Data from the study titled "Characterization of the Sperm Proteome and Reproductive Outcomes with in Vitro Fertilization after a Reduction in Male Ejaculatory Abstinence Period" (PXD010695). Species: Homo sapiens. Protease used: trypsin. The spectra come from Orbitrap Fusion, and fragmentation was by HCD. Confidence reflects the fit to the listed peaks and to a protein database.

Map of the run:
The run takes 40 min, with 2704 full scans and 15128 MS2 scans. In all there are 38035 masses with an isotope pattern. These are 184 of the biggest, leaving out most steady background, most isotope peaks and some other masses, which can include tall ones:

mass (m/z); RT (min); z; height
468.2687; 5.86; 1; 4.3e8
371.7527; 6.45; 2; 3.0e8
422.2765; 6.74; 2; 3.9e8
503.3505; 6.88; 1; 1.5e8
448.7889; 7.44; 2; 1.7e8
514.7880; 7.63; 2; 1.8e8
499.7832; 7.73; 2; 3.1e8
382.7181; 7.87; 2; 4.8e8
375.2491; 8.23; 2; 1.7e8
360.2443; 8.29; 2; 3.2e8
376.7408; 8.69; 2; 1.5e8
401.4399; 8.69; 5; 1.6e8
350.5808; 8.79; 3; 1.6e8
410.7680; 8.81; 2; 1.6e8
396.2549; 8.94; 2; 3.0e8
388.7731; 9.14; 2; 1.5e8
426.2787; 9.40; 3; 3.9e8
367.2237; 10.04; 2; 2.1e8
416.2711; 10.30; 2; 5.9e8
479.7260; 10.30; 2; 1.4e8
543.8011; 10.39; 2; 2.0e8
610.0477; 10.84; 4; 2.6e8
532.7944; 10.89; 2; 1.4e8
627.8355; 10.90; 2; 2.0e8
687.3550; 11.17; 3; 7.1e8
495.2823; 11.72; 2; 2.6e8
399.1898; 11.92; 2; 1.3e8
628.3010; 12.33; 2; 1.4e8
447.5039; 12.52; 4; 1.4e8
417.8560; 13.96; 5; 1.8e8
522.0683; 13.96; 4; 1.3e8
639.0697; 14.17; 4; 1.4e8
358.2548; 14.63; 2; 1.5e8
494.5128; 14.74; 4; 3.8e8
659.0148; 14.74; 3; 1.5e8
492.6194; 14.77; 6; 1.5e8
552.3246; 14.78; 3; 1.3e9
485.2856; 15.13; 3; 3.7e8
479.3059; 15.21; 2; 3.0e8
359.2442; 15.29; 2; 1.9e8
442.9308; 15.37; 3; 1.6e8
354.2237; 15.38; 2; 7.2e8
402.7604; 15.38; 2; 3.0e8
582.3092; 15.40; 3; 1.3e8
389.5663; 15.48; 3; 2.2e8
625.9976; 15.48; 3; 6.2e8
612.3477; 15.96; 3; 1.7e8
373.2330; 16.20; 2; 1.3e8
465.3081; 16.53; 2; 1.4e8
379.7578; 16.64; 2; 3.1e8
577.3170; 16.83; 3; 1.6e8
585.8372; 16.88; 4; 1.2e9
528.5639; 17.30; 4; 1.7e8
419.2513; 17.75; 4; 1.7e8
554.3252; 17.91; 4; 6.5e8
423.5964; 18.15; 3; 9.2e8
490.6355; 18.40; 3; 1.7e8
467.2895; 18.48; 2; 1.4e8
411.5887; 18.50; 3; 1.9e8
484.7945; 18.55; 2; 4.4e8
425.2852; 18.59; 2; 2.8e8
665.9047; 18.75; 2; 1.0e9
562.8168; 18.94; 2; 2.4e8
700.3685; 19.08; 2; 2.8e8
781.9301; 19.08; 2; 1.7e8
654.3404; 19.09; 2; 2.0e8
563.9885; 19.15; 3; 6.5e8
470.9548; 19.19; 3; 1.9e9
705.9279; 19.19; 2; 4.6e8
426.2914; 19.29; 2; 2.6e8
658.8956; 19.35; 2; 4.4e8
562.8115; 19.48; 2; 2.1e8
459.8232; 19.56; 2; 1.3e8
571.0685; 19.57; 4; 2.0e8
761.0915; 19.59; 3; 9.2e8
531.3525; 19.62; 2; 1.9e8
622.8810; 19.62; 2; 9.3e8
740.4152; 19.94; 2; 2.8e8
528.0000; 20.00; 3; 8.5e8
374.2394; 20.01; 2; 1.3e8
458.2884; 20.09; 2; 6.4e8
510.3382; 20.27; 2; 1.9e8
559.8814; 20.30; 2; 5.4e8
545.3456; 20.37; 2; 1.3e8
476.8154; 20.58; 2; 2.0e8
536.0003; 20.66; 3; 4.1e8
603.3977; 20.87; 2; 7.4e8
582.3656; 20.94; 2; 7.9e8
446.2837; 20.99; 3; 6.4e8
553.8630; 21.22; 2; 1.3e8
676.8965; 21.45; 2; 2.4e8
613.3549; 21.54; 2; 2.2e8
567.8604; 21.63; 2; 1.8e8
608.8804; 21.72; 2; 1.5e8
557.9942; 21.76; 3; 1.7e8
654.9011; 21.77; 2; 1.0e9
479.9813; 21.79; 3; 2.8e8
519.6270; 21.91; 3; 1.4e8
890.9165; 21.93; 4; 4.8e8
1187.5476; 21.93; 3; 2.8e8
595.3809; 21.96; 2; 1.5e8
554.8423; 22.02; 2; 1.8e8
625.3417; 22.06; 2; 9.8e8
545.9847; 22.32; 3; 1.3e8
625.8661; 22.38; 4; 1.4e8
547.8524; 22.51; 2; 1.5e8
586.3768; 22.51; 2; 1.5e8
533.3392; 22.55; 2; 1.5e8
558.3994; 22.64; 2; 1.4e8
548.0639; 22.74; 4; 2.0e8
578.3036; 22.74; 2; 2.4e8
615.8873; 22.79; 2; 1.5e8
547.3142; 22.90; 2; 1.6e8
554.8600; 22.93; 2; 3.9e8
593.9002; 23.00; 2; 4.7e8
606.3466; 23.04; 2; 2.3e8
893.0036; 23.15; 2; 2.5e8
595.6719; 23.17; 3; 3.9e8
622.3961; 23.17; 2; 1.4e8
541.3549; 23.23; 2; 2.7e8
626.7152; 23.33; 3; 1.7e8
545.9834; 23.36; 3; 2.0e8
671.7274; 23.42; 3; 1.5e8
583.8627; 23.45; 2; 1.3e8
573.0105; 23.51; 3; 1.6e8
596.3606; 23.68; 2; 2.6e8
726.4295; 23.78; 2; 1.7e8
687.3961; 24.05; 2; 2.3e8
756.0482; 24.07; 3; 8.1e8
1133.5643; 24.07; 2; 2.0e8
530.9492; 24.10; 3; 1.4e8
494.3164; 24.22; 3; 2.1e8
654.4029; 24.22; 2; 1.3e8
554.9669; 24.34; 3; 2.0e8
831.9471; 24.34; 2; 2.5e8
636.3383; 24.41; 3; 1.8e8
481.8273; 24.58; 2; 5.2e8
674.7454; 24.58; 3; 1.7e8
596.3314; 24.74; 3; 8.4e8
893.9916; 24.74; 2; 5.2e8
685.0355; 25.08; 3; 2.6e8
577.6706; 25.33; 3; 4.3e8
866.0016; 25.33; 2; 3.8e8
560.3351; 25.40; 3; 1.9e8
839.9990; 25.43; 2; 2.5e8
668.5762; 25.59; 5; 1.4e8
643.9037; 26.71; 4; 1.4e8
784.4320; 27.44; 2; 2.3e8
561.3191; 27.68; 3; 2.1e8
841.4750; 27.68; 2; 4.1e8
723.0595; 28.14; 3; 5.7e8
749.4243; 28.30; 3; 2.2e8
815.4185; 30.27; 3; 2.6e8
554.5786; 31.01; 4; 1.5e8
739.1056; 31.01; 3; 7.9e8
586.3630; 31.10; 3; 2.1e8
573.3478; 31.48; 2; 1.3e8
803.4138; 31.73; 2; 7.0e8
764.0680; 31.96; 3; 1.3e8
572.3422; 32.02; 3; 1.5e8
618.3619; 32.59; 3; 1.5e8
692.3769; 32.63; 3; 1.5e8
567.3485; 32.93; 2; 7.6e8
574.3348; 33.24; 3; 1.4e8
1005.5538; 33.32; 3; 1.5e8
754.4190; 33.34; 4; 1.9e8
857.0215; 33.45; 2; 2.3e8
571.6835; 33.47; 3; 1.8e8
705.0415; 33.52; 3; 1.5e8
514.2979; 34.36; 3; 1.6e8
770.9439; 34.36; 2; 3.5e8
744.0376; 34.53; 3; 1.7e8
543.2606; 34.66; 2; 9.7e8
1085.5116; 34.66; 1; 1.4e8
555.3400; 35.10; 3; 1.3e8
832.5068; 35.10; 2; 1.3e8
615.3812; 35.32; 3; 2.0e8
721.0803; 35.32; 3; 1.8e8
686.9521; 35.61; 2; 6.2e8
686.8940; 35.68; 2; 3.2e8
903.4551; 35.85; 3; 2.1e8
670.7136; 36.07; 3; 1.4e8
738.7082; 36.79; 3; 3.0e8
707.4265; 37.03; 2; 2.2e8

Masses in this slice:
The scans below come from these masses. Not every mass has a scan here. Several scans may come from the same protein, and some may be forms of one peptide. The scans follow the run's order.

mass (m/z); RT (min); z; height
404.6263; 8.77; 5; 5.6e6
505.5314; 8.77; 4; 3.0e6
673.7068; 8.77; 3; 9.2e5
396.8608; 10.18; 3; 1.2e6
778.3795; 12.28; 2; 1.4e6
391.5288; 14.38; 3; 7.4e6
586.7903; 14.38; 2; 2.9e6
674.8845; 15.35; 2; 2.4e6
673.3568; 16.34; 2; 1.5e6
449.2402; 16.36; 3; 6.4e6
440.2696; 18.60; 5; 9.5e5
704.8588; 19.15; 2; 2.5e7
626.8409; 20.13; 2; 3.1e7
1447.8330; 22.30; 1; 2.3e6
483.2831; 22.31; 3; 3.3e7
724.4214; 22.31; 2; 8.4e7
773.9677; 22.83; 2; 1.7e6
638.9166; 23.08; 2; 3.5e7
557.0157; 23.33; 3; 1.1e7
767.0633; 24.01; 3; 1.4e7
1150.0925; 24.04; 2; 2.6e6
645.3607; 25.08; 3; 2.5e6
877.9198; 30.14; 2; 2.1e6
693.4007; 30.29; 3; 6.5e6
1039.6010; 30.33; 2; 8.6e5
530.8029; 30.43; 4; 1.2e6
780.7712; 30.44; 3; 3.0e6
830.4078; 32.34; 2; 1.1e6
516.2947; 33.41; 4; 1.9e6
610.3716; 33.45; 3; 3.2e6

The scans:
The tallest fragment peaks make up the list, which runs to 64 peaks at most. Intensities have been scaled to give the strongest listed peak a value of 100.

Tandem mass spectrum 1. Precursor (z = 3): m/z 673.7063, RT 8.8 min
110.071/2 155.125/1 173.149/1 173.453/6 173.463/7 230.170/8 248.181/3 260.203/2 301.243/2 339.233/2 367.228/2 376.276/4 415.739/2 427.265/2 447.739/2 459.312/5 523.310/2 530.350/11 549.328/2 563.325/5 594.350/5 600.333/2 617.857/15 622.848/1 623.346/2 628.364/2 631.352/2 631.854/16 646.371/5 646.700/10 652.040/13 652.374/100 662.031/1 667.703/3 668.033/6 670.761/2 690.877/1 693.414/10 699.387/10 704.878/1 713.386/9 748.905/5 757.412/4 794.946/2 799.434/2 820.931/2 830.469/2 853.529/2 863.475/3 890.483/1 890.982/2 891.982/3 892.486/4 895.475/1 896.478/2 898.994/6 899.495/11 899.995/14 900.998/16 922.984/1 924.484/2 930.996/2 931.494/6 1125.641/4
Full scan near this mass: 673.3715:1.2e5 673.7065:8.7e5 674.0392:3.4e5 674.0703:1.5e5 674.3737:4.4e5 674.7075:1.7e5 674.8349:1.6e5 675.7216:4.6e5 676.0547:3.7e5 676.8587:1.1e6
Peptide candidates:
#1 [TMT6plex]-HK[TMT6plex]ETGNHYAM[Oxidation]K[TMT6plex]	99%
Fragment ions: Imm-H at 110.071; intact tag at 230.170; a1 at 339.233; b1 at 367.228; y1 at 376.276; y5-CH4SO++ at 415.739; b3++ at 427.265; y5++ at 447.739; y2-CH4SO at 459.312; y2 at 523.310; y3-CH4SO at 530.350; b6++ at 563.325; y3 at 594.350; b7-H2O++ at 622.848; b7-NH3++ at 623.346; b7++ at 631.854; precursor-CH4SO+++ at 652.374; precursor-H2O+++ at 667.703; precursor-NH3+++ at 668.033; y4-CH4SO at 693.414; b8-NH3++ at 704.878; b8++ at 713.386; b9++ at 748.905; y4 at 757.412; y5-CH4SO at 830.469; b3 at 853.529; b6 at 1125.641

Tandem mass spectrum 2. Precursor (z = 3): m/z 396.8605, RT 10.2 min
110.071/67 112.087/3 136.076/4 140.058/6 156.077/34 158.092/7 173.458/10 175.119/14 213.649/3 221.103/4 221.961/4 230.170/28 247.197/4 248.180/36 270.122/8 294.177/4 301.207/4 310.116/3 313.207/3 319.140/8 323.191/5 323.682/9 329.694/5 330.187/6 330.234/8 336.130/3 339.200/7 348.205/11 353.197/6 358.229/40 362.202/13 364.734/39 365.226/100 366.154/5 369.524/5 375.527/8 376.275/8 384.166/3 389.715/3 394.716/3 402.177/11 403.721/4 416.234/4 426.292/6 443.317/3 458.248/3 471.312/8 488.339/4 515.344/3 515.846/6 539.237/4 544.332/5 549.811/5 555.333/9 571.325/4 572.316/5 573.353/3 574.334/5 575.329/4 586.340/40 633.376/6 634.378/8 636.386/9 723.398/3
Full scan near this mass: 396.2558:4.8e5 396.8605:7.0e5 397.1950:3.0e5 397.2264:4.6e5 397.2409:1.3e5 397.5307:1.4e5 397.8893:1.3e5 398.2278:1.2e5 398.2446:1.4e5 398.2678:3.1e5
Peptide candidates:
#1 [TMT6plex]-QIDHM[Oxidation]YH	99%
Fragment ions: Imm-H at 110.071; Imm-Y at 136.076; y1 at 156.077; intact tag at 230.170; y2 at 319.140; a1 at 330.234; b4-H2O++ at 353.197; b1 at 358.229; b4++ at 362.202; precursor-CH4SO+++ at 375.527; y3-CH4SO at 402.177; a2 at 443.317; b2 at 471.312; y4-CH4SO at 539.237; b3 at 586.340; b4 at 723.398

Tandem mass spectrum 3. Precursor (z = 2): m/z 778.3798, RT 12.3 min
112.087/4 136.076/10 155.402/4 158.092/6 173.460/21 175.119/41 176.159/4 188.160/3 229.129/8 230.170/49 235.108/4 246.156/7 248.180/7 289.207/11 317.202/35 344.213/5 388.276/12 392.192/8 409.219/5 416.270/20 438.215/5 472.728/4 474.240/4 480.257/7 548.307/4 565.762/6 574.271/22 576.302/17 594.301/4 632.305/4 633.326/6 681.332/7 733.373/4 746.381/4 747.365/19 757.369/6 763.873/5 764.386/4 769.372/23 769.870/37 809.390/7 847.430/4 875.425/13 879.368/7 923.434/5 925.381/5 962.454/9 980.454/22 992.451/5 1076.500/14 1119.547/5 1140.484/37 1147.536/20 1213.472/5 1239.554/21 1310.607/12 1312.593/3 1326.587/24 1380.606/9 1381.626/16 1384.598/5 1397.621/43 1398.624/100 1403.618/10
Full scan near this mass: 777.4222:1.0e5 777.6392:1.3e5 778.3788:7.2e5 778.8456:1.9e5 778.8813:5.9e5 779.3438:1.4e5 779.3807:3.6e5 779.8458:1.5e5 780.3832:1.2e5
Peptide candidates:
#1 [TMT6plex]-SVC[Carbamidomethyl]GNQSNAYAR	99%
Fragment ions: Imm-R-NH3 at 112.087; Imm-Y at 136.076; y1-NH3 at 158.092; y1 at 175.119; y2-NH3 at 229.129; intact tag at 230.170; internal-AY at 235.108; y2 at 246.156; a1 at 289.207; b1 at 317.202; a2 at 388.276; y3-NH3 at 392.192; y3 at 409.219; b2 at 416.270; y4 at 480.257; a3 at 548.307; b3 at 576.302; y5 at 594.301; b4 at 633.326; y6 at 681.332; b5 at 747.365; precursor-H2O++ at 769.372; precursor-NH3++ at 769.870; y7 at 809.390; a6 at 847.430; b6 at 875.425; y8 at 923.434; b7 at 962.454; y9 at 980.454; b8 at 1076.500; a9 at 1119.547; y10 at 1140.484; b9 at 1147.536; y11 at 1239.554; b10 at 1310.607; b11 at 1381.626

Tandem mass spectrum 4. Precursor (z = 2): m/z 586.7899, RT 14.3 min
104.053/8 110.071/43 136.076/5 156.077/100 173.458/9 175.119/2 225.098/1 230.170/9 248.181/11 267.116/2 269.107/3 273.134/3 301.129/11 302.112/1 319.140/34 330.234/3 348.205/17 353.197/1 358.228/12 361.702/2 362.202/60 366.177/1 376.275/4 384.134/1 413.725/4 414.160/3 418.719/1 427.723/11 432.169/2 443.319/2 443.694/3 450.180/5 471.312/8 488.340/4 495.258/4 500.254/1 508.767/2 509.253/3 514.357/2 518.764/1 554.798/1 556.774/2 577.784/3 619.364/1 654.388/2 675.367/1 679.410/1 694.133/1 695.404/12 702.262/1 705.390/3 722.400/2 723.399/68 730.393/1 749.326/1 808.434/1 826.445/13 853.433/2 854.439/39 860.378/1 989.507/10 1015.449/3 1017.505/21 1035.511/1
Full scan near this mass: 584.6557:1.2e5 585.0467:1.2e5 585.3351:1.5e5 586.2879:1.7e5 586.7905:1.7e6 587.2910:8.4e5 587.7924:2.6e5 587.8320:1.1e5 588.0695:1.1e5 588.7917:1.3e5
Relative to scan 2, this peptide measures about 15.99 Da lighter. The peaks in common include scan 2's b1, b2, b4, b4++, y1 and y2.
Peptide candidates:
#1 [TMT6plex]-QIDHMYH	90%
Fragment ions: Imm-M at 104.053; Imm-H at 110.071; Imm-Y at 136.076; y1 at 156.077; intact tag at 230.170; internal-HM at 269.107; y2-H2O at 301.129; y2 at 319.140; a1 at 330.234; b4-H2O++ at 353.197; b1 at 358.228; b4++ at 362.202; internal-IDH at 366.177; internal-DHM at 384.134; b5-H2O++ at 418.719; b5++ at 427.723; y3-H2O at 432.169; a2 at 443.319; y3 at 450.180; b2 at 471.312; b6-H2O++ at 500.254; b6++ at 509.253; precursor-H2O++ at 577.784; a4 at 695.404; y5 at 702.262; b4-H2O at 705.390; b4 at 723.399; a5 at 826.445; b5 at 854.439; a6 at 989.507; b6 at 1017.505

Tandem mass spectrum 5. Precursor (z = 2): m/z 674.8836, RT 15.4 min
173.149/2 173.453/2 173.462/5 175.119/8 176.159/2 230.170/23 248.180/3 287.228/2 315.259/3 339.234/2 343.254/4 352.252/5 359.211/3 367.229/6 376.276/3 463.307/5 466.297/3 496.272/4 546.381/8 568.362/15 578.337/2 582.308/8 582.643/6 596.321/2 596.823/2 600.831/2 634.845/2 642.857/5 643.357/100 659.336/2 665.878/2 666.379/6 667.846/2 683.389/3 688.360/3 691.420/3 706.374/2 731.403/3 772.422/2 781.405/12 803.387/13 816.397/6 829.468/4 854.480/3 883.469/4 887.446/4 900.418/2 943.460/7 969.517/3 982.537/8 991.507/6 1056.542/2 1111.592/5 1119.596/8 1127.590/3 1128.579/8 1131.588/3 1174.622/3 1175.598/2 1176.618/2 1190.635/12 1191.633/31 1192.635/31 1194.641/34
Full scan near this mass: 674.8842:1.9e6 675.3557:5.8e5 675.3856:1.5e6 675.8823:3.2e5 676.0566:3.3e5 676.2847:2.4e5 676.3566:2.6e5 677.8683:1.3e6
Peptide candidates: unidentified

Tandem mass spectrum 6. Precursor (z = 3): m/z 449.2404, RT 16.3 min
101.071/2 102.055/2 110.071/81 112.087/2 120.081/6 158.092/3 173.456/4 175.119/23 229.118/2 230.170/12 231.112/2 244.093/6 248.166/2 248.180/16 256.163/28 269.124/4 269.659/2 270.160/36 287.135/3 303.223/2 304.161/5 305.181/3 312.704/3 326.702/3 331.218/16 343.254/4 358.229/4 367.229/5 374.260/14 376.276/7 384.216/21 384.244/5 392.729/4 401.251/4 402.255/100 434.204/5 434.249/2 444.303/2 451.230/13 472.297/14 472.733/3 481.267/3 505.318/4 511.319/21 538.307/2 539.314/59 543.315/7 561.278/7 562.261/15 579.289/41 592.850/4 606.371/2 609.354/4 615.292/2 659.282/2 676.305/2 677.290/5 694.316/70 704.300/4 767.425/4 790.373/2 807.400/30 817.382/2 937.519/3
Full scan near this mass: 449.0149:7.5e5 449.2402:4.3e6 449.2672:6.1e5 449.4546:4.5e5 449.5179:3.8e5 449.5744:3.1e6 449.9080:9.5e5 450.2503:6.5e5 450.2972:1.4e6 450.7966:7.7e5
Peptide candidates:
#1 [TMT6plex]-TAHLDQFER	99%
Fragment ions: Imm-Q at 101.071; Imm-E at 102.055; Imm-H at 110.071; Imm-R-NH3 at 112.087; Imm-F at 120.081; y1-NH3 at 158.092; y1 at 175.119; internal-LD at 229.118; intact tag at 230.170; internal-DQ at 244.093; b3++ at 270.160; y2-NH3 at 287.135; a1 at 303.223; y2 at 304.161; b4++ at 326.702; b1 at 331.218; a2 at 374.260; b5++ at 384.216; b2-H2O at 384.244; b2 at 402.255; y3-NH3 at 434.204; y3 at 451.230; y7++ at 472.733; a3 at 511.319; b3 at 539.314; y4-H2O at 561.278; y4-NH3 at 562.261; y4 at 579.289; y5-H2O at 676.305; y5-NH3 at 677.290; y5 at 694.316; b5 at 767.425; y6-NH3 at 790.373; y6 at 807.400

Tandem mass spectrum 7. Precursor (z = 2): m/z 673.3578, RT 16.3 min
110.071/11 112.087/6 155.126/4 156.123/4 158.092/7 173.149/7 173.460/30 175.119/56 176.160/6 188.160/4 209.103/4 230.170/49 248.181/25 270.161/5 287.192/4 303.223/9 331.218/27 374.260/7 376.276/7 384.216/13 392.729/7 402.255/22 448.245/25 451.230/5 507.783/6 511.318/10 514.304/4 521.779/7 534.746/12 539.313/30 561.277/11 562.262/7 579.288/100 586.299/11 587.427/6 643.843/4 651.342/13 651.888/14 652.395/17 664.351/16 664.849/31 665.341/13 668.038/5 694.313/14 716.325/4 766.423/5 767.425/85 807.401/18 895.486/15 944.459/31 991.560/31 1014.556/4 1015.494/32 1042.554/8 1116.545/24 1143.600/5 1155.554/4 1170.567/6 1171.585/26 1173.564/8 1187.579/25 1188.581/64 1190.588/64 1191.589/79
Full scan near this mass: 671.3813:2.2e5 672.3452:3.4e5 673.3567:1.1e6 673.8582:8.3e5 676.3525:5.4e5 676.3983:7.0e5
The same neutral mass as scan 6, at another charge and at about the same time. The peaks in common include that scan's b3, b5, b5++, y1, y3, y4, y5 and y6.
Peptide candidates:
#1 [TMT6plex]-TAHLDQFER	99%
Fragment ions: Imm-H at 110.071; Imm-R-NH3 at 112.087; y1-NH3 at 158.092; y1 at 175.119; internal-AH at 209.103; intact tag at 230.170; a1 at 303.223; b1 at 331.218; a2 at 374.260; b5++ at 384.216; b2 at 402.255; b6++ at 448.245; y3 at 451.230; a3 at 511.318; b7++ at 521.779; b3 at 539.313; y4-H2O at 561.277; y4-NH3 at 562.262; y4 at 579.288; b8++ at 586.299; b4 at 652.395; precursor-H2O++ at 664.351; precursor-NH3++ at 664.849; y5 at 694.313; b5 at 767.425; y6 at 807.401; b6 at 895.486; y7 at 944.459; a7 at 1014.556; y8 at 1015.494; b7 at 1042.554; a8 at 1143.600; b8 at 1171.585

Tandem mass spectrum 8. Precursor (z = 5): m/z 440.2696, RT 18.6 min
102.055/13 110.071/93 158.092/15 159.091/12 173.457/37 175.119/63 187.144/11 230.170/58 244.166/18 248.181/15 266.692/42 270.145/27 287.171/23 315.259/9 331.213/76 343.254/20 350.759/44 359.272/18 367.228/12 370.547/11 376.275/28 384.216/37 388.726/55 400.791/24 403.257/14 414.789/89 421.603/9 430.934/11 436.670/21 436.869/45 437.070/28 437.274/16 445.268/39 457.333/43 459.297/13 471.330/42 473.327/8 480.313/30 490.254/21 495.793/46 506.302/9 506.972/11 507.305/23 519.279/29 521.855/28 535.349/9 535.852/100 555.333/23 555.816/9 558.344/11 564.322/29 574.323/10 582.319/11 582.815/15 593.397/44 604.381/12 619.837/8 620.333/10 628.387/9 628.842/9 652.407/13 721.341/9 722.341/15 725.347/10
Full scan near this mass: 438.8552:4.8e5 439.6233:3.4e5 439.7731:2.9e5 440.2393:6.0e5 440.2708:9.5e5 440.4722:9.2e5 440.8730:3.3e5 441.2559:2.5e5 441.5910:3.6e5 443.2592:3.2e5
Peptide candidates:
#1 [TMT6plex]-LK[TMT6plex]QIEHTLN[Deamidated]EK[TMT6plex]R	98%
Fragment ions: Imm-E at 102.055; Imm-H at 110.071; y1-NH3 at 158.092; y1 at 175.119; intact tag at 230.170; y2++ at 266.692; a1 at 315.259; y3++ at 331.213; b1 at 343.254; b2++ at 350.759; y4++ at 388.726; b6+++ at 403.257; b3++ at 414.789; precursor-H2O^5 at 436.670; precursor-NH3^5 at 436.869; precursor-NH3^5 M+1 at 437.070; precursor-NH3^5 M+2 at 437.274; y5++ at 445.268; b4++ at 471.330; y6++ at 495.793; b5++ at 535.852; y7++ at 564.322; b6++ at 604.381; y8-H2O++ at 619.837; y8-NH3++ at 620.333; y8++ at 628.842

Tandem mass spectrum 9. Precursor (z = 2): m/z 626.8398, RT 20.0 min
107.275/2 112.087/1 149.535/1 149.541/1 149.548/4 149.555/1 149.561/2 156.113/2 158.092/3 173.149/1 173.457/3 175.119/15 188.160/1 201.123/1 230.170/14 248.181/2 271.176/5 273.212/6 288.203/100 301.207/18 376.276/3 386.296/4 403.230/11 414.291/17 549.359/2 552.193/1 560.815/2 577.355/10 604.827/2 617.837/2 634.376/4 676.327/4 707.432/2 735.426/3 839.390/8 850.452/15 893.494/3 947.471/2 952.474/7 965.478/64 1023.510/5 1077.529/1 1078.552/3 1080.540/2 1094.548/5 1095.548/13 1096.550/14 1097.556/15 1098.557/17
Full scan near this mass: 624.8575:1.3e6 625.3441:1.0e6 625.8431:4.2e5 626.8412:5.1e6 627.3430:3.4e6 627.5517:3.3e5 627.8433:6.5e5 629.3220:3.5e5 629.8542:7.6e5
Peptide candidates:
#1 [TMT6plex]-AIYGTDDLR	99%
Fragment ions: Imm-R-NH3 at 112.087; y1-NH3 at 158.092; y1 at 175.119; intact tag at 230.170; y2-NH3 at 271.176; a1 at 273.212; y2 at 288.203; b1 at 301.207; a2 at 386.296; y3 at 403.230; b2 at 414.291; a3 at 549.359; b3 at 577.355; precursor-H2O++ at 617.837; b4 at 634.376; y6 at 676.327; a5 at 707.432; b5 at 735.426; y7 at 839.390; b6 at 850.452; b7-H2O at 947.471; y8 at 952.474; b7 at 965.478; b8 at 1078.552

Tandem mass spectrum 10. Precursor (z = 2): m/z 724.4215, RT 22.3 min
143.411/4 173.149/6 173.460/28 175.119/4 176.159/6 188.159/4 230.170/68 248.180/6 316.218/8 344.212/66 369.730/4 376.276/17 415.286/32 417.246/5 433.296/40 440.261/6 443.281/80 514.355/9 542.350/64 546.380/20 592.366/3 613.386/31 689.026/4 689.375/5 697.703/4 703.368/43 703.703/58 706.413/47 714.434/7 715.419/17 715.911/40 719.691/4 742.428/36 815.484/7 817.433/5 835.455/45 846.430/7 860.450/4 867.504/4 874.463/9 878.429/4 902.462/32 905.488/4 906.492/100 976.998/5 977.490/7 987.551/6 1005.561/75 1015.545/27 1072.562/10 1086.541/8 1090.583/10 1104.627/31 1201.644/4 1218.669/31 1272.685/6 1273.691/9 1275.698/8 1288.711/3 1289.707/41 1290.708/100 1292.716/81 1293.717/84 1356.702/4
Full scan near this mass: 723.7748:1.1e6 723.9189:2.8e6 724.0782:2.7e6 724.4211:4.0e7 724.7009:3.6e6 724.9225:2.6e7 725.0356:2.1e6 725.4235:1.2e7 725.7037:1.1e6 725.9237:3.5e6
Peptide candidates:
#1 [TMT6plex]-NVVAEC[Carbamidomethyl]LGK[TMT6plex]	99%
Fragment ions: intact tag at 230.170; a1 at 316.218; b1 at 344.212; y1 at 376.276; a2 at 415.286; y2 at 433.296; b2 at 443.281; a3 at 514.355; b3 at 542.350; y3 at 546.380; b4 at 613.386; y4 at 706.413; a5 at 714.434; precursor-H2O++ at 715.419; precursor-NH3++ at 715.911; b5 at 742.428; y5 at 835.455; a6 at 874.463; b6 at 902.462; y6 at 906.492; y7-H2O at 987.551; y7 at 1005.561; b7 at 1015.545; b8 at 1072.562; y8 at 1104.627

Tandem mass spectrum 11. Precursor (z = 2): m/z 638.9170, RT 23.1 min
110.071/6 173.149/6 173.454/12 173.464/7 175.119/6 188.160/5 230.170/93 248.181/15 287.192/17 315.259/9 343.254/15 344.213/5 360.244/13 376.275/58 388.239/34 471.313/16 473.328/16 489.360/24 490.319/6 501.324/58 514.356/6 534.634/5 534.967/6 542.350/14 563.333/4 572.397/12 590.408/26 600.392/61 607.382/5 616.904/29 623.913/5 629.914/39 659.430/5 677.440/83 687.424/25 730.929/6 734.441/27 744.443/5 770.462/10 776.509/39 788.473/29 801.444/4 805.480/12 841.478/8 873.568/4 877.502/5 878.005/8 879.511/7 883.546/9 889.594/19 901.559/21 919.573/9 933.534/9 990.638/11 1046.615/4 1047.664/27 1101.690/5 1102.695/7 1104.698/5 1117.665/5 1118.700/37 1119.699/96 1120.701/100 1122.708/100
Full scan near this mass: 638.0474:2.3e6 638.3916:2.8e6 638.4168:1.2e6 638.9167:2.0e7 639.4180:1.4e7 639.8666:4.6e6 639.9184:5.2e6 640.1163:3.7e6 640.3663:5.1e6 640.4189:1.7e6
Peptide candidates:
#1 [TMT6plex]-GTLVSTLK[TMT6plex]	99%
Fragment ions: intact tag at 230.170; b1 at 287.192; a2 at 360.244; y1 at 376.275; b2 at 388.239; a3 at 473.328; y2 at 489.360; b3 at 501.324; y3-H2O at 572.397; y3 at 590.408; b4 at 600.392; precursor-H2O++ at 629.914; y4-H2O at 659.430; y4 at 677.440; b5 at 687.424; b6-H2O at 770.462; y5 at 776.509; b6 at 788.473; b7-H2O at 883.546; y6 at 889.594; b7 at 901.559; y7 at 990.638

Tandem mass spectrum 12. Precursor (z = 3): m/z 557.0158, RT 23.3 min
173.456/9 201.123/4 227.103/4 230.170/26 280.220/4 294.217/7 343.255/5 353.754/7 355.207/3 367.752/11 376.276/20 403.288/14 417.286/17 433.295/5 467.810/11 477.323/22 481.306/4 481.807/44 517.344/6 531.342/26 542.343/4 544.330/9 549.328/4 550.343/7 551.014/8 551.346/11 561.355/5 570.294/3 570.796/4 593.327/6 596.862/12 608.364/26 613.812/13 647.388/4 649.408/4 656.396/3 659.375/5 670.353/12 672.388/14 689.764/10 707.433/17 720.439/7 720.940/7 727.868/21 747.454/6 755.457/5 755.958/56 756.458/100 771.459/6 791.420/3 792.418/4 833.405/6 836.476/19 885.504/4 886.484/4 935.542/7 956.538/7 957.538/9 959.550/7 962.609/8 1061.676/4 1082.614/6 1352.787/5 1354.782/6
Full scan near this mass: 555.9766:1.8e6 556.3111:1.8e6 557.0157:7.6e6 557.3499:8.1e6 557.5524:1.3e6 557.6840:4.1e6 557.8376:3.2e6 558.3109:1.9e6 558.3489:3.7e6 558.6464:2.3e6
Peptide candidates:
#1 [TMT6plex]-K[TMT6plex]FVEVMTK[TMT6plex]	99%
Fragment ions: intact tag at 230.170; b1++ at 294.217; b2++ at 367.752; y1 at 376.276; b3++ at 417.286; y2 at 477.323; b4++ at 481.807; b5++ at 531.342; precursor-H2O+++ at 551.014; precursor-NH3+++ at 551.346; b6++ at 596.862; y3 at 608.364; b7++ at 647.388; y4 at 707.433; y5 at 836.476; y6 at 935.542; b4 at 962.609; b5 at 1061.676; y7 at 1082.614

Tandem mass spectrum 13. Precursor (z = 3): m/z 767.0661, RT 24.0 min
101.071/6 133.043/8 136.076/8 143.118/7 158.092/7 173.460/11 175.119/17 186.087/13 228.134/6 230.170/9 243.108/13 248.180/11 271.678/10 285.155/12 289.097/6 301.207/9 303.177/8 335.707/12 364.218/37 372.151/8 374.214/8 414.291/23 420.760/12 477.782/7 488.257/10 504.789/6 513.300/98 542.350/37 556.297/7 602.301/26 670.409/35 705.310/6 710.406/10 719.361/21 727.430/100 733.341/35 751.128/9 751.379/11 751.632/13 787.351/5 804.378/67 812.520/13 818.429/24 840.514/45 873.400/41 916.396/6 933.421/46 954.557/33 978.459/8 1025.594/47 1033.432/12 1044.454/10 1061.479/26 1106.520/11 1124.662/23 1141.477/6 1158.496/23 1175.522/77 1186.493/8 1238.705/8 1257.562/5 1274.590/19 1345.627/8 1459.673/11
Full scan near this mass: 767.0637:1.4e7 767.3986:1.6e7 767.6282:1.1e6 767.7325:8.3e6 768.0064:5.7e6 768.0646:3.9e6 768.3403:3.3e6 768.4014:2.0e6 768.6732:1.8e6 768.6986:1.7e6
Peptide candidates:
#1 [TMT6plex]-AIQQGINAVNQEAMNNAQR	99%
Fragment ions: Imm-Q at 101.071; y1-NH3 at 158.092; y1 at 175.119; internal-QG at 186.087; internal-IN at 228.134; intact tag at 230.170; internal-NQ at 243.108; internal-GIN at 285.155; b1 at 301.207; y2 at 303.177; internal-NQE at 372.151; y3 at 374.214; b2 at 414.291; y4 at 488.257; b3 at 542.350; y5 at 602.301; b4 at 670.409; b5-NH3 at 710.406; b5 at 727.430; y6 at 733.341; y7-NH3 at 787.351; y7 at 804.378; a6 at 812.520; b6 at 840.514; y8-NH3 at 916.396; y8 at 933.421; b7 at 954.557; b8 at 1025.594; y9-NH3 at 1044.454; y9 at 1061.479; b9 at 1124.662; y10-NH3 at 1158.496; y10 at 1175.522; b10 at 1238.705; y11-NH3 at 1257.562; y11 at 1274.590; y12 at 1345.627; y13 at 1459.673

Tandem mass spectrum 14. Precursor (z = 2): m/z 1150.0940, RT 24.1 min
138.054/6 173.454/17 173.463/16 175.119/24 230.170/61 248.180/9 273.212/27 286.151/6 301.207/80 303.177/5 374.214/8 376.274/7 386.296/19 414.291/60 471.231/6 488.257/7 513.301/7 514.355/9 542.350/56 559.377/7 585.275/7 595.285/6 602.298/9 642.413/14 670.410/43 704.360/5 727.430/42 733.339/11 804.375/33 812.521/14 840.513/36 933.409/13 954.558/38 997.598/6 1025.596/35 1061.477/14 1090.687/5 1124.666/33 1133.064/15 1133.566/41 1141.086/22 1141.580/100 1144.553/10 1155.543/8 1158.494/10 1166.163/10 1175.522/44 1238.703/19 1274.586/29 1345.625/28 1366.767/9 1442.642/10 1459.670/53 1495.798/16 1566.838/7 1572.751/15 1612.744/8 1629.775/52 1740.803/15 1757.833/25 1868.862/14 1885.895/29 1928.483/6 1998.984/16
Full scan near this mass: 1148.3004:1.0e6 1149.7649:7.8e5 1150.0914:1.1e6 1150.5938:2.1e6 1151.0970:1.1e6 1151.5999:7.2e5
Same neutral mass as scan 13, in a different charge state and at about the same time. Shared peaks include that scan's y5, y6, y7, y9, y10, y11, y12 and y13.
Peptide candidates:
#1 [TMT6plex]-AIQQGINAVNQEAMNNAQR	99%
Fragment ions: y1 at 175.119; intact tag at 230.170; a1 at 273.212; y2-NH3 at 286.151; b1 at 301.207; y2 at 303.177; y3 at 374.214; a2 at 386.296; b2 at 414.291; y4-NH3 at 471.231; y4 at 488.257; a3 at 514.355; b3 at 542.350; y5-NH3 at 585.275; y5 at 602.298; a4 at 642.413; b4 at 670.410; b5 at 727.430; y6 at 733.339; y7 at 804.375; a6 at 812.521; b6 at 840.513; b7 at 954.558; a8 at 997.598; b8 at 1025.596; y9 at 1061.477; b9 at 1124.666; precursor-H2O++ at 1141.086; precursor-NH3++ at 1141.580; y10-NH3 at 1158.494; y10 at 1175.522; b10 at 1238.703; y11 at 1274.586; y12 at 1345.625; b11 at 1366.767; y13-NH3 at 1442.642; y13 at 1459.670; b12 at 1495.798; b13 at 1566.838; y14 at 1572.751; y15-NH3 at 1612.744; y15 at 1629.775; y16-NH3 at 1740.803; y16 at 1757.833; y17-NH3 at 1868.862; y17 at 1885.895; y18 at 1998.984

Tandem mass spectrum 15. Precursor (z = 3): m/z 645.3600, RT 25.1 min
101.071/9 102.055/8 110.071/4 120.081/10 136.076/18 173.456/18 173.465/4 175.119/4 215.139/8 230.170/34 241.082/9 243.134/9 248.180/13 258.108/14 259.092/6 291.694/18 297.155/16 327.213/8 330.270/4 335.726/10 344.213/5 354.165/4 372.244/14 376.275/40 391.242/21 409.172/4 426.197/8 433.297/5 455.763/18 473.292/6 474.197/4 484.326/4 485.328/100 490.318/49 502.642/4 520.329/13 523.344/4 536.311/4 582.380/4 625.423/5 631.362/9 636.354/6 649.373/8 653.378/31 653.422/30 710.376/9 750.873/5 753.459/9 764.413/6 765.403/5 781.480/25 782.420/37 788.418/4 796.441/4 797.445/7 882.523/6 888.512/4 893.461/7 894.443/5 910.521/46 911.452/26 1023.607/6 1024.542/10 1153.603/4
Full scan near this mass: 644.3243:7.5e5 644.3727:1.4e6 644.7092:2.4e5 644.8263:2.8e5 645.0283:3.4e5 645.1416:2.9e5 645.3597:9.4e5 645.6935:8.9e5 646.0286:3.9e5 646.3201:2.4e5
Peptide candidates:
#1 [TMT6plex]-AALPAQELEEYNK[TMT6plex]	99%
Fragment ions: Imm-Q at 101.071; Imm-E at 102.055; Imm-Y at 136.076; internal-EL-CO at 215.139; intact tag at 230.170; internal-EE-H2O at 241.082; internal-EL at 243.134; internal-QE at 258.108; internal-EE at 259.092; internal-PAQ at 297.155; b2 at 372.244; y1 at 376.275; internal-PAQE at 426.197; y2-NH3 at 473.292; b3 at 485.328; y2 at 490.318; b4 at 582.380; a5 at 625.423; y3-NH3 at 636.354; y3 at 653.378; b5 at 653.422; y4-H2O at 764.413; y4-NH3 at 765.403; b6 at 781.480; y4 at 782.420; a7 at 882.523; y5-H2O at 893.461; y5-NH3 at 894.443; b7 at 910.521; y5 at 911.452; b8 at 1023.607; y6 at 1024.542; y7 at 1153.603

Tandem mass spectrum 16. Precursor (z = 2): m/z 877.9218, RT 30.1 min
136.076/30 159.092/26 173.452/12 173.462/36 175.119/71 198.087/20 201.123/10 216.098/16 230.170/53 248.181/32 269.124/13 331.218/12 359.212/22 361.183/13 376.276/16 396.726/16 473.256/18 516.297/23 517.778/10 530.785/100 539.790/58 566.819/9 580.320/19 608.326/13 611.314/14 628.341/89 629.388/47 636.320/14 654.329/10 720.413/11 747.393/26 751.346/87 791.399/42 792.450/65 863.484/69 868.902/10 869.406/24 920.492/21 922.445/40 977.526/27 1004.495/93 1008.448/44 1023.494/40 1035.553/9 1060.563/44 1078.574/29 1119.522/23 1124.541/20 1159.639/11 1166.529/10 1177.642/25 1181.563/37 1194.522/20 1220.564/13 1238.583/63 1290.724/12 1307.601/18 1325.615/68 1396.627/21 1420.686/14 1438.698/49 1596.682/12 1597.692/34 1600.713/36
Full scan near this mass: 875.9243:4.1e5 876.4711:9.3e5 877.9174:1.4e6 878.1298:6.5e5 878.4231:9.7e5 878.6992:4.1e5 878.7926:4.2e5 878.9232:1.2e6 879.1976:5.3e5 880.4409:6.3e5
Peptide candidates:
#1 [TMT6plex]-ENYN[Deamidated]QEWWSLR	99%
Fragment ions: Imm-Y at 136.076; Imm-W at 159.092; y1 at 175.119; intact tag at 230.170; a1 at 331.218; b1 at 359.212; b2 at 473.256; a3 at 608.326; b3 at 636.320; y5 at 747.393; b4 at 751.346; precursor-NH3++ at 869.406; y7 at 1004.495; b6 at 1008.448; y8 at 1119.522; a7 at 1166.529; b7 at 1194.522; y10 at 1396.627

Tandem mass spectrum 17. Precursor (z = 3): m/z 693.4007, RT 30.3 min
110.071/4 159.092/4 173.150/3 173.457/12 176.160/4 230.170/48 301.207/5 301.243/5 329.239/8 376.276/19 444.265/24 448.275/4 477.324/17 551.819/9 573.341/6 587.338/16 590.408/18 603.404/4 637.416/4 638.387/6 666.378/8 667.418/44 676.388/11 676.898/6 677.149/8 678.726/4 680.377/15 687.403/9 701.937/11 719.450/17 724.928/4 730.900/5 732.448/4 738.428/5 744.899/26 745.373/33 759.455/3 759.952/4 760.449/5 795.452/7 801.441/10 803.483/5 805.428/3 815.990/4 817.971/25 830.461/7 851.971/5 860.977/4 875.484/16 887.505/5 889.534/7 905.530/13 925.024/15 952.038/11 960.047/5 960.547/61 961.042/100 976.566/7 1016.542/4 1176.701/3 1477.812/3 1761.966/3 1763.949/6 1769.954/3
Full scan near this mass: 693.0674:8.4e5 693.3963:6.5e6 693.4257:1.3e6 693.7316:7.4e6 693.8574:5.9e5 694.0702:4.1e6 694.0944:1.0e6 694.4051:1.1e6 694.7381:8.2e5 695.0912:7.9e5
Peptide candidates:
#1 [TMT6plex]-VDWDK[TMT6plex]AWEITK[TMT6plex]	99%
Fragment ions: Imm-W at 159.092; intact tag at 230.170; a1 at 301.243; b1 at 329.239; y1 at 376.276; b2 at 444.265; y2 at 477.324; b5++ at 551.819; b6++ at 587.338; y3 at 590.408; y7++ at 667.418; b7++ at 680.377; precursor-H2O+++ at 687.403; y4 at 719.450; y8++ at 724.928; b8++ at 744.899; b4 at 745.373; b9++ at 801.441; y9++ at 817.971; b10++ at 851.971; y10++ at 875.484; y5 at 905.530; y6 at 976.566

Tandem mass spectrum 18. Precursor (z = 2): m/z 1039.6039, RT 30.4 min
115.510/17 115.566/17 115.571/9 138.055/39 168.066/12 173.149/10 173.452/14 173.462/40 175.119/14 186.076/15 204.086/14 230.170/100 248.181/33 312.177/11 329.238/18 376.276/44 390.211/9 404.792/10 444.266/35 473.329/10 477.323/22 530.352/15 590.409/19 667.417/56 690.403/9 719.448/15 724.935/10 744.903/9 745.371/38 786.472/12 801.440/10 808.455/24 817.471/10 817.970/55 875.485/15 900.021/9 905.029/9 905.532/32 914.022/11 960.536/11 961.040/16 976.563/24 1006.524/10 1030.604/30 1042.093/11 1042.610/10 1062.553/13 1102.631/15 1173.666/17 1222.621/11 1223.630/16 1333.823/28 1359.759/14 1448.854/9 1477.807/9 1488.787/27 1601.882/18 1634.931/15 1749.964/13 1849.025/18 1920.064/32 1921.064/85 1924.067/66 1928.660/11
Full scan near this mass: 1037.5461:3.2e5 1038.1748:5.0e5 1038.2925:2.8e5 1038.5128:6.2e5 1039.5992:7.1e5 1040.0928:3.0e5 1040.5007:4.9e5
Same neutral mass as scan 17, in a different charge state and at about the same time. Shared peaks include that scan's y3, y4, y5, y6, y7++, y8++, y9++ and y10++.
Peptide candidates:
#1 [TMT6plex]-VDWDK[TMT6plex]AWEITK[TMT6plex]	99%
Fragment ions: intact tag at 230.170; b1 at 329.238; y1 at 376.276; b2 at 444.266; y2 at 477.323; y3 at 590.409; y7++ at 667.417; y4 at 719.448; y8++ at 724.935; b8++ at 744.903; b4 at 745.371; b9++ at 801.440; y9++ at 817.970; y10++ at 875.485; y5 at 905.532; y6 at 976.563; precursor-H2O++ at 1030.604; b5 at 1102.631; b6 at 1173.666; y7 at 1333.823; b7 at 1359.759; y8 at 1448.854; b8 at 1488.787; b9 at 1601.882; y9 at 1634.931; y10 at 1749.964

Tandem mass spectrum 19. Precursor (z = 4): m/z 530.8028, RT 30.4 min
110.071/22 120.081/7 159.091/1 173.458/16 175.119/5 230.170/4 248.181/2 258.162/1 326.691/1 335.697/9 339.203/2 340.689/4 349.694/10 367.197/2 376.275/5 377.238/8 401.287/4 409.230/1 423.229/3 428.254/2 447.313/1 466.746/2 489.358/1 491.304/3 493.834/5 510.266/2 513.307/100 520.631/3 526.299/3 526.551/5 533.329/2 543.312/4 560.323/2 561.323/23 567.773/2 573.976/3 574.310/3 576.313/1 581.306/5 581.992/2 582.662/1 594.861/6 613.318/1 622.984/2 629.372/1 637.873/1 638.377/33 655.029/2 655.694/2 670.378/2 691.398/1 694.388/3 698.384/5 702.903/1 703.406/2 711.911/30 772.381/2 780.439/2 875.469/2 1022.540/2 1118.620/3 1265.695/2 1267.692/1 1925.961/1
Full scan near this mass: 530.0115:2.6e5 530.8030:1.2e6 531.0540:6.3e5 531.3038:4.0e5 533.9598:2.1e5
Peptide candidates:
#1 [TMT6plex]-FPSHFSSDLK[TMT6plex]DLLR	99%
Fragment ions: Imm-H at 110.071; Imm-F at 120.081; y1 at 175.119; intact tag at 230.170; b4-H2O++ at 340.689; b4++ at 349.694; b1 at 377.238; y3 at 401.287; b5++ at 423.229; b6++ at 466.746; y6++ at 493.834; b7++ at 510.266; y11+++ at 520.631; precursor-H2O++++ at 526.299; precursor-NH3++++ at 526.551; a3 at 533.329; b3-H2O at 543.312; b3 at 561.323; b8++ at 567.773; b11+++ at 573.976; b11+++ M+1 at 574.310; y13+++ at 581.992; y8++ at 594.861; y9-H2O++ at 629.372; y9++ at 638.377; b4 at 698.384; y10-H2O++ at 702.903; y10++ at 711.911; y11++ at 780.439

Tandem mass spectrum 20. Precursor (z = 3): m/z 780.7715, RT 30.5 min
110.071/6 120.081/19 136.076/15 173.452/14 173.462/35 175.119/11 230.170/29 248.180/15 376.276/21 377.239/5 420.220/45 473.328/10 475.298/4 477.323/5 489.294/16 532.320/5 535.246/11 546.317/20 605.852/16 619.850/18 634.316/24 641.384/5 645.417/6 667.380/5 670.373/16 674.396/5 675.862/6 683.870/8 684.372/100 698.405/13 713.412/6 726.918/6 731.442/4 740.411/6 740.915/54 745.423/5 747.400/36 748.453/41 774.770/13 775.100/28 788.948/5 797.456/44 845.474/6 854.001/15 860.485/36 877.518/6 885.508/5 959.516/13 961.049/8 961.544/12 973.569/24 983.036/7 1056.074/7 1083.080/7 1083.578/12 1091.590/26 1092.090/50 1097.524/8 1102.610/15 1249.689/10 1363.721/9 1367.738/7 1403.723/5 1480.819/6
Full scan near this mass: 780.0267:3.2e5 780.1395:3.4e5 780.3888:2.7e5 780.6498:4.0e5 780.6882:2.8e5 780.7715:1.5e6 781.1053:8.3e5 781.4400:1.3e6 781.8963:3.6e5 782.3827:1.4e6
Peptide candidates:
#1 [TMT6plex]-FK[TMT6plex]NENFEIIIVDTSGR	99%
Fragment ions: Imm-F at 120.081; y1 at 175.119; intact tag at 230.170; b1 at 377.239; y4 at 420.220; b4++ at 489.294; y5 at 535.246; b5++ at 546.317; b6++ at 619.850; y6 at 634.316; b7-NH3++ at 675.862; b7++ at 684.372; b8++ at 740.915; y7 at 747.400; precursor-H2O+++ at 774.770; precursor-NH3+++ at 775.100; b9-NH3++ at 788.948; b9++ at 797.456; b10++ at 854.001; y8 at 860.485; b12++ at 961.049; b12++ M+1 at 961.544; y9 at 973.569; y10 at 1102.610; y11 at 1249.689; y12 at 1363.721; b7 at 1367.738; b8 at 1480.819

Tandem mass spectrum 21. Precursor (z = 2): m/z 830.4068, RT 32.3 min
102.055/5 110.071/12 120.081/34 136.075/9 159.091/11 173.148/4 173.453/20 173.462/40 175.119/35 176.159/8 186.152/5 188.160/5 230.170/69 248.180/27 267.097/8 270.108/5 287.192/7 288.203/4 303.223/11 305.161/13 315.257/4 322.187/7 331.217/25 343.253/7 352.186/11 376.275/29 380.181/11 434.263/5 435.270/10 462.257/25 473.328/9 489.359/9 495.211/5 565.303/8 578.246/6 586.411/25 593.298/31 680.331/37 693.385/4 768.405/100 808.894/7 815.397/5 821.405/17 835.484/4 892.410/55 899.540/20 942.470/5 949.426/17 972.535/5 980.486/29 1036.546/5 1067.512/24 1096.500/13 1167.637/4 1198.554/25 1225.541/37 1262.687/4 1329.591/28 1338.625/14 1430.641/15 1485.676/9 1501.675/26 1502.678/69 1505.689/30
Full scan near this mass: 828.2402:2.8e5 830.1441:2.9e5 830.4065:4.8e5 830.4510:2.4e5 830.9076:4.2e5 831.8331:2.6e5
Peptide candidates:
#1 [TMT6plex]-TMMSPDGFEIFR	99%
Fragment ions: Imm-E at 102.055; Imm-F at 120.081; y1 at 175.119; intact tag at 230.170; internal-PDG at 270.108; a1 at 303.223; y2-NH3 at 305.161; y2 at 322.187; b1 at 331.217; a2 at 434.263; y3 at 435.270; b2 at 462.257; a3 at 565.303; b3 at 593.298; b4 at 680.331; y6 at 768.405; precursor-H2O++ at 821.405; b6 at 892.410; b7 at 949.426; y8 at 980.486; y9 at 1067.512; b8 at 1096.500; y10 at 1198.554; b9 at 1225.541; y11 at 1329.591; b10 at 1338.625

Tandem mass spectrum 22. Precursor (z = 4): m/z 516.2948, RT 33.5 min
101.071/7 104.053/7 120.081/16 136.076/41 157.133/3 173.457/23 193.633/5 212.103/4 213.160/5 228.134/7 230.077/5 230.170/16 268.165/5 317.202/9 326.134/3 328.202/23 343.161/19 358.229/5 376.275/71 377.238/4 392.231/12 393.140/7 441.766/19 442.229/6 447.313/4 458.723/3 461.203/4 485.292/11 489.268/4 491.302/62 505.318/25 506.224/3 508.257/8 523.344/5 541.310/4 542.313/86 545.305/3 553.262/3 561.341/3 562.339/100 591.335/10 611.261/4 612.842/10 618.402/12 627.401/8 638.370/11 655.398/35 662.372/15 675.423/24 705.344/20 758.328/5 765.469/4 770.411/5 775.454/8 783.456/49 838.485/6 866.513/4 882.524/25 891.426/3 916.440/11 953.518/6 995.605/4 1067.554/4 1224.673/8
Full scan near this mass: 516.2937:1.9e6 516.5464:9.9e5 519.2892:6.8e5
Peptide candidates:
#1 [TMT6plex]-SPAGLQVLNDYLADK[TMT6plex]	99%
Fragment ions: Imm-Q at 101.071; Imm-Y at 136.076; internal-VL at 213.160; internal-QV at 228.134; internal-ND at 230.077; intact tag at 230.170; b1 at 317.202; internal-LND at 343.161; y1 at 376.275; internal-NDY at 393.140; internal-VLND at 442.229; b3 at 485.292; y2 at 491.302; internal-LNDY at 506.224; b4 at 542.313; y3 at 562.339; a5 at 627.401; b5 at 655.398; y4 at 675.423; b6 at 783.456; y5 at 838.485; b7 at 882.524; y6 at 953.518; b8 at 995.605; y7 at 1067.554; b10 at 1224.673

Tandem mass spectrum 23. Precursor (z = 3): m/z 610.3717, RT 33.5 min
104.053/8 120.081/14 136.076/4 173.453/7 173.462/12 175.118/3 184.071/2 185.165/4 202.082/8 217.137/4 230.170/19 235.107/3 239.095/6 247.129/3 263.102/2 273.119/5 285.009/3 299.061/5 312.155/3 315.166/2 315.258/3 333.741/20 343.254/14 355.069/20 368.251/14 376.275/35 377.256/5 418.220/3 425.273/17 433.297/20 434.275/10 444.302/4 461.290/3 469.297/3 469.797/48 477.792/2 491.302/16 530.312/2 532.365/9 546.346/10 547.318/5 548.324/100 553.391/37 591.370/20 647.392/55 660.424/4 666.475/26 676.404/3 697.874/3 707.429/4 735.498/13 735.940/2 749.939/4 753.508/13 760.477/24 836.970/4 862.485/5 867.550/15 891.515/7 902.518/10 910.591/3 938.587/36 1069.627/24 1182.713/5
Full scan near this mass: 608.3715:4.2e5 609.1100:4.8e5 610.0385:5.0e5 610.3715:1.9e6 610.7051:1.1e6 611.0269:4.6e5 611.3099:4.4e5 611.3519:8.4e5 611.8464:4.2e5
Peptide candidates:
#1 [TMT6plex]-IPIISNAMLVGDK[TMT6plex]	99%
Fragment ions: Imm-M at 104.053; internal-SN-H2O at 184.071; internal-SN at 202.082; intact tag at 230.170; internal-SNA at 273.119; internal-ISN at 315.166; a1 at 315.258; b1 at 343.254; y1 at 376.275; y2 at 491.302; y3-H2O at 530.312; y3 at 548.324; b3 at 553.391; y4 at 647.392; b4 at 666.475; b5-H2O at 735.498; b5 at 753.508; y5 at 760.477; b6 at 867.550; y6 at 891.515; a7 at 910.591; b7 at 938.587; b8 at 1069.627; b9 at 1182.713

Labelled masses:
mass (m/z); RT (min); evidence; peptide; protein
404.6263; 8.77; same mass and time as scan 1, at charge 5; [TMT6plex]-HK[TMT6plex]ETGNHYAM[Oxidation]K[TMT6plex]; PRKACA
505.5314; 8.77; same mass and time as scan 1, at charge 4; [TMT6plex]-HK[TMT6plex]ETGNHYAM[Oxidation]K[TMT6plex]; PRKACA
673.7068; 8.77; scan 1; [TMT6plex]-HK[TMT6plex]ETGNHYAM[Oxidation]K[TMT6plex]; PRKACA
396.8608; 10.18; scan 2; [TMT6plex]-QIDHM[Oxidation]YH; ACSBG2
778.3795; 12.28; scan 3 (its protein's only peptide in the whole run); [TMT6plex]-SVC[Carbamidomethyl]GNQSNAYAR; HECTD4 (rests on one peptide)
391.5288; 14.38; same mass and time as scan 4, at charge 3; [TMT6plex]-QIDHMYH; ACSBG2
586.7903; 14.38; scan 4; [TMT6plex]-QIDHMYH; ACSBG2
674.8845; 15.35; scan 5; unassigned; -
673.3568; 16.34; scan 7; [TMT6plex]-TAHLDQFER; PRKACA
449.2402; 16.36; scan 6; [TMT6plex]-TAHLDQFER; PRKACA
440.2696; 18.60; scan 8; [TMT6plex]-LK[TMT6plex]QIEHTLN[Deamidated]EK[TMT6plex]R; PRKACA (or a close relative)
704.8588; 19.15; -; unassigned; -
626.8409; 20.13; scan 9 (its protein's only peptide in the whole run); [TMT6plex]-AIYGTDDLR; NME5 (rests on one peptide)
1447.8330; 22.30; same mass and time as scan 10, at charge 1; [TMT6plex]-NVVAEC[Carbamidomethyl]LGK[TMT6plex]; CAND1
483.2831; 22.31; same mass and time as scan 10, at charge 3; [TMT6plex]-NVVAEC[Carbamidomethyl]LGK[TMT6plex]; CAND1
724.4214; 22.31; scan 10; [TMT6plex]-NVVAEC[Carbamidomethyl]LGK[TMT6plex]; CAND1
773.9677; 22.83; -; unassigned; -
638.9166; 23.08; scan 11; [TMT6plex]-GTLVSTLK[TMT6plex]; ACSBG2
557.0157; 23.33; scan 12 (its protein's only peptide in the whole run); [TMT6plex]-K[TMT6plex]FVEVMTK[TMT6plex]; STX3 (rests on one peptide)
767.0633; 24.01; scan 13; [TMT6plex]-AIQQGINAVNQEAMNNAQR; ACSBG2
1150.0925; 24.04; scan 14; [TMT6plex]-AIQQGINAVNQEAMNNAQR; ACSBG2
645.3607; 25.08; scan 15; [TMT6plex]-AALPAQELEEYNK[TMT6plex]; ACE
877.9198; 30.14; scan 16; [TMT6plex]-ENYN[Deamidated]QEWWSLR; ACE
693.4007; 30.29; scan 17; [TMT6plex]-VDWDK[TMT6plex]AWEITK[TMT6plex]; PYGB
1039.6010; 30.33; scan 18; [TMT6plex]-VDWDK[TMT6plex]AWEITK[TMT6plex]; PYGB
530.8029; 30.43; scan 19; [TMT6plex]-FPSHFSSDLK[TMT6plex]DLLR; PRKACA (or a close relative)
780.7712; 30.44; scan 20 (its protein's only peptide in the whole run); [TMT6plex]-FK[TMT6plex]NENFEIIIVDTSGR; SRP54 (rests on one peptide)
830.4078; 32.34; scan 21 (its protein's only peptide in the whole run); [TMT6plex]-TMMSPDGFEIFR; TGS1 (rests on one peptide)
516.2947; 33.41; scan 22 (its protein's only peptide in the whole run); [TMT6plex]-SPAGLQVLNDYLADK[TMT6plex]; EEF1B2 (rests on one peptide)
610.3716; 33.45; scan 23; [TMT6plex]-IPIISNAMLVGDK[TMT6plex]; ACSBG2

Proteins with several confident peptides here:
- Scans 1, 6, 7, 8 and 19: 4 peptides of cAMP-dependent protein kinase catalytic subunit alpha (PRKACA, P17612). These scans cover residues 38-46, 63-73, 83-94 and 258-271 of its 351 residues. 2 of the peptides could also come from a close relative.
- Scans 2, 4, 11, 13, 14 and 23: 4 peptides of Long-chain-fatty-acid--CoA ligase ACSBG2 (ACSBG2, Q5FVE4). These scans cover residues 303-310, 537-549, 606-624 and 660-666 of its 666 residues.
- Scans 15 and 16: 2 peptides of Angiotensin-converting enzyme (ACE, P12821). These scans cover residues 730-742 and 1084-1094 of its 1306 residues.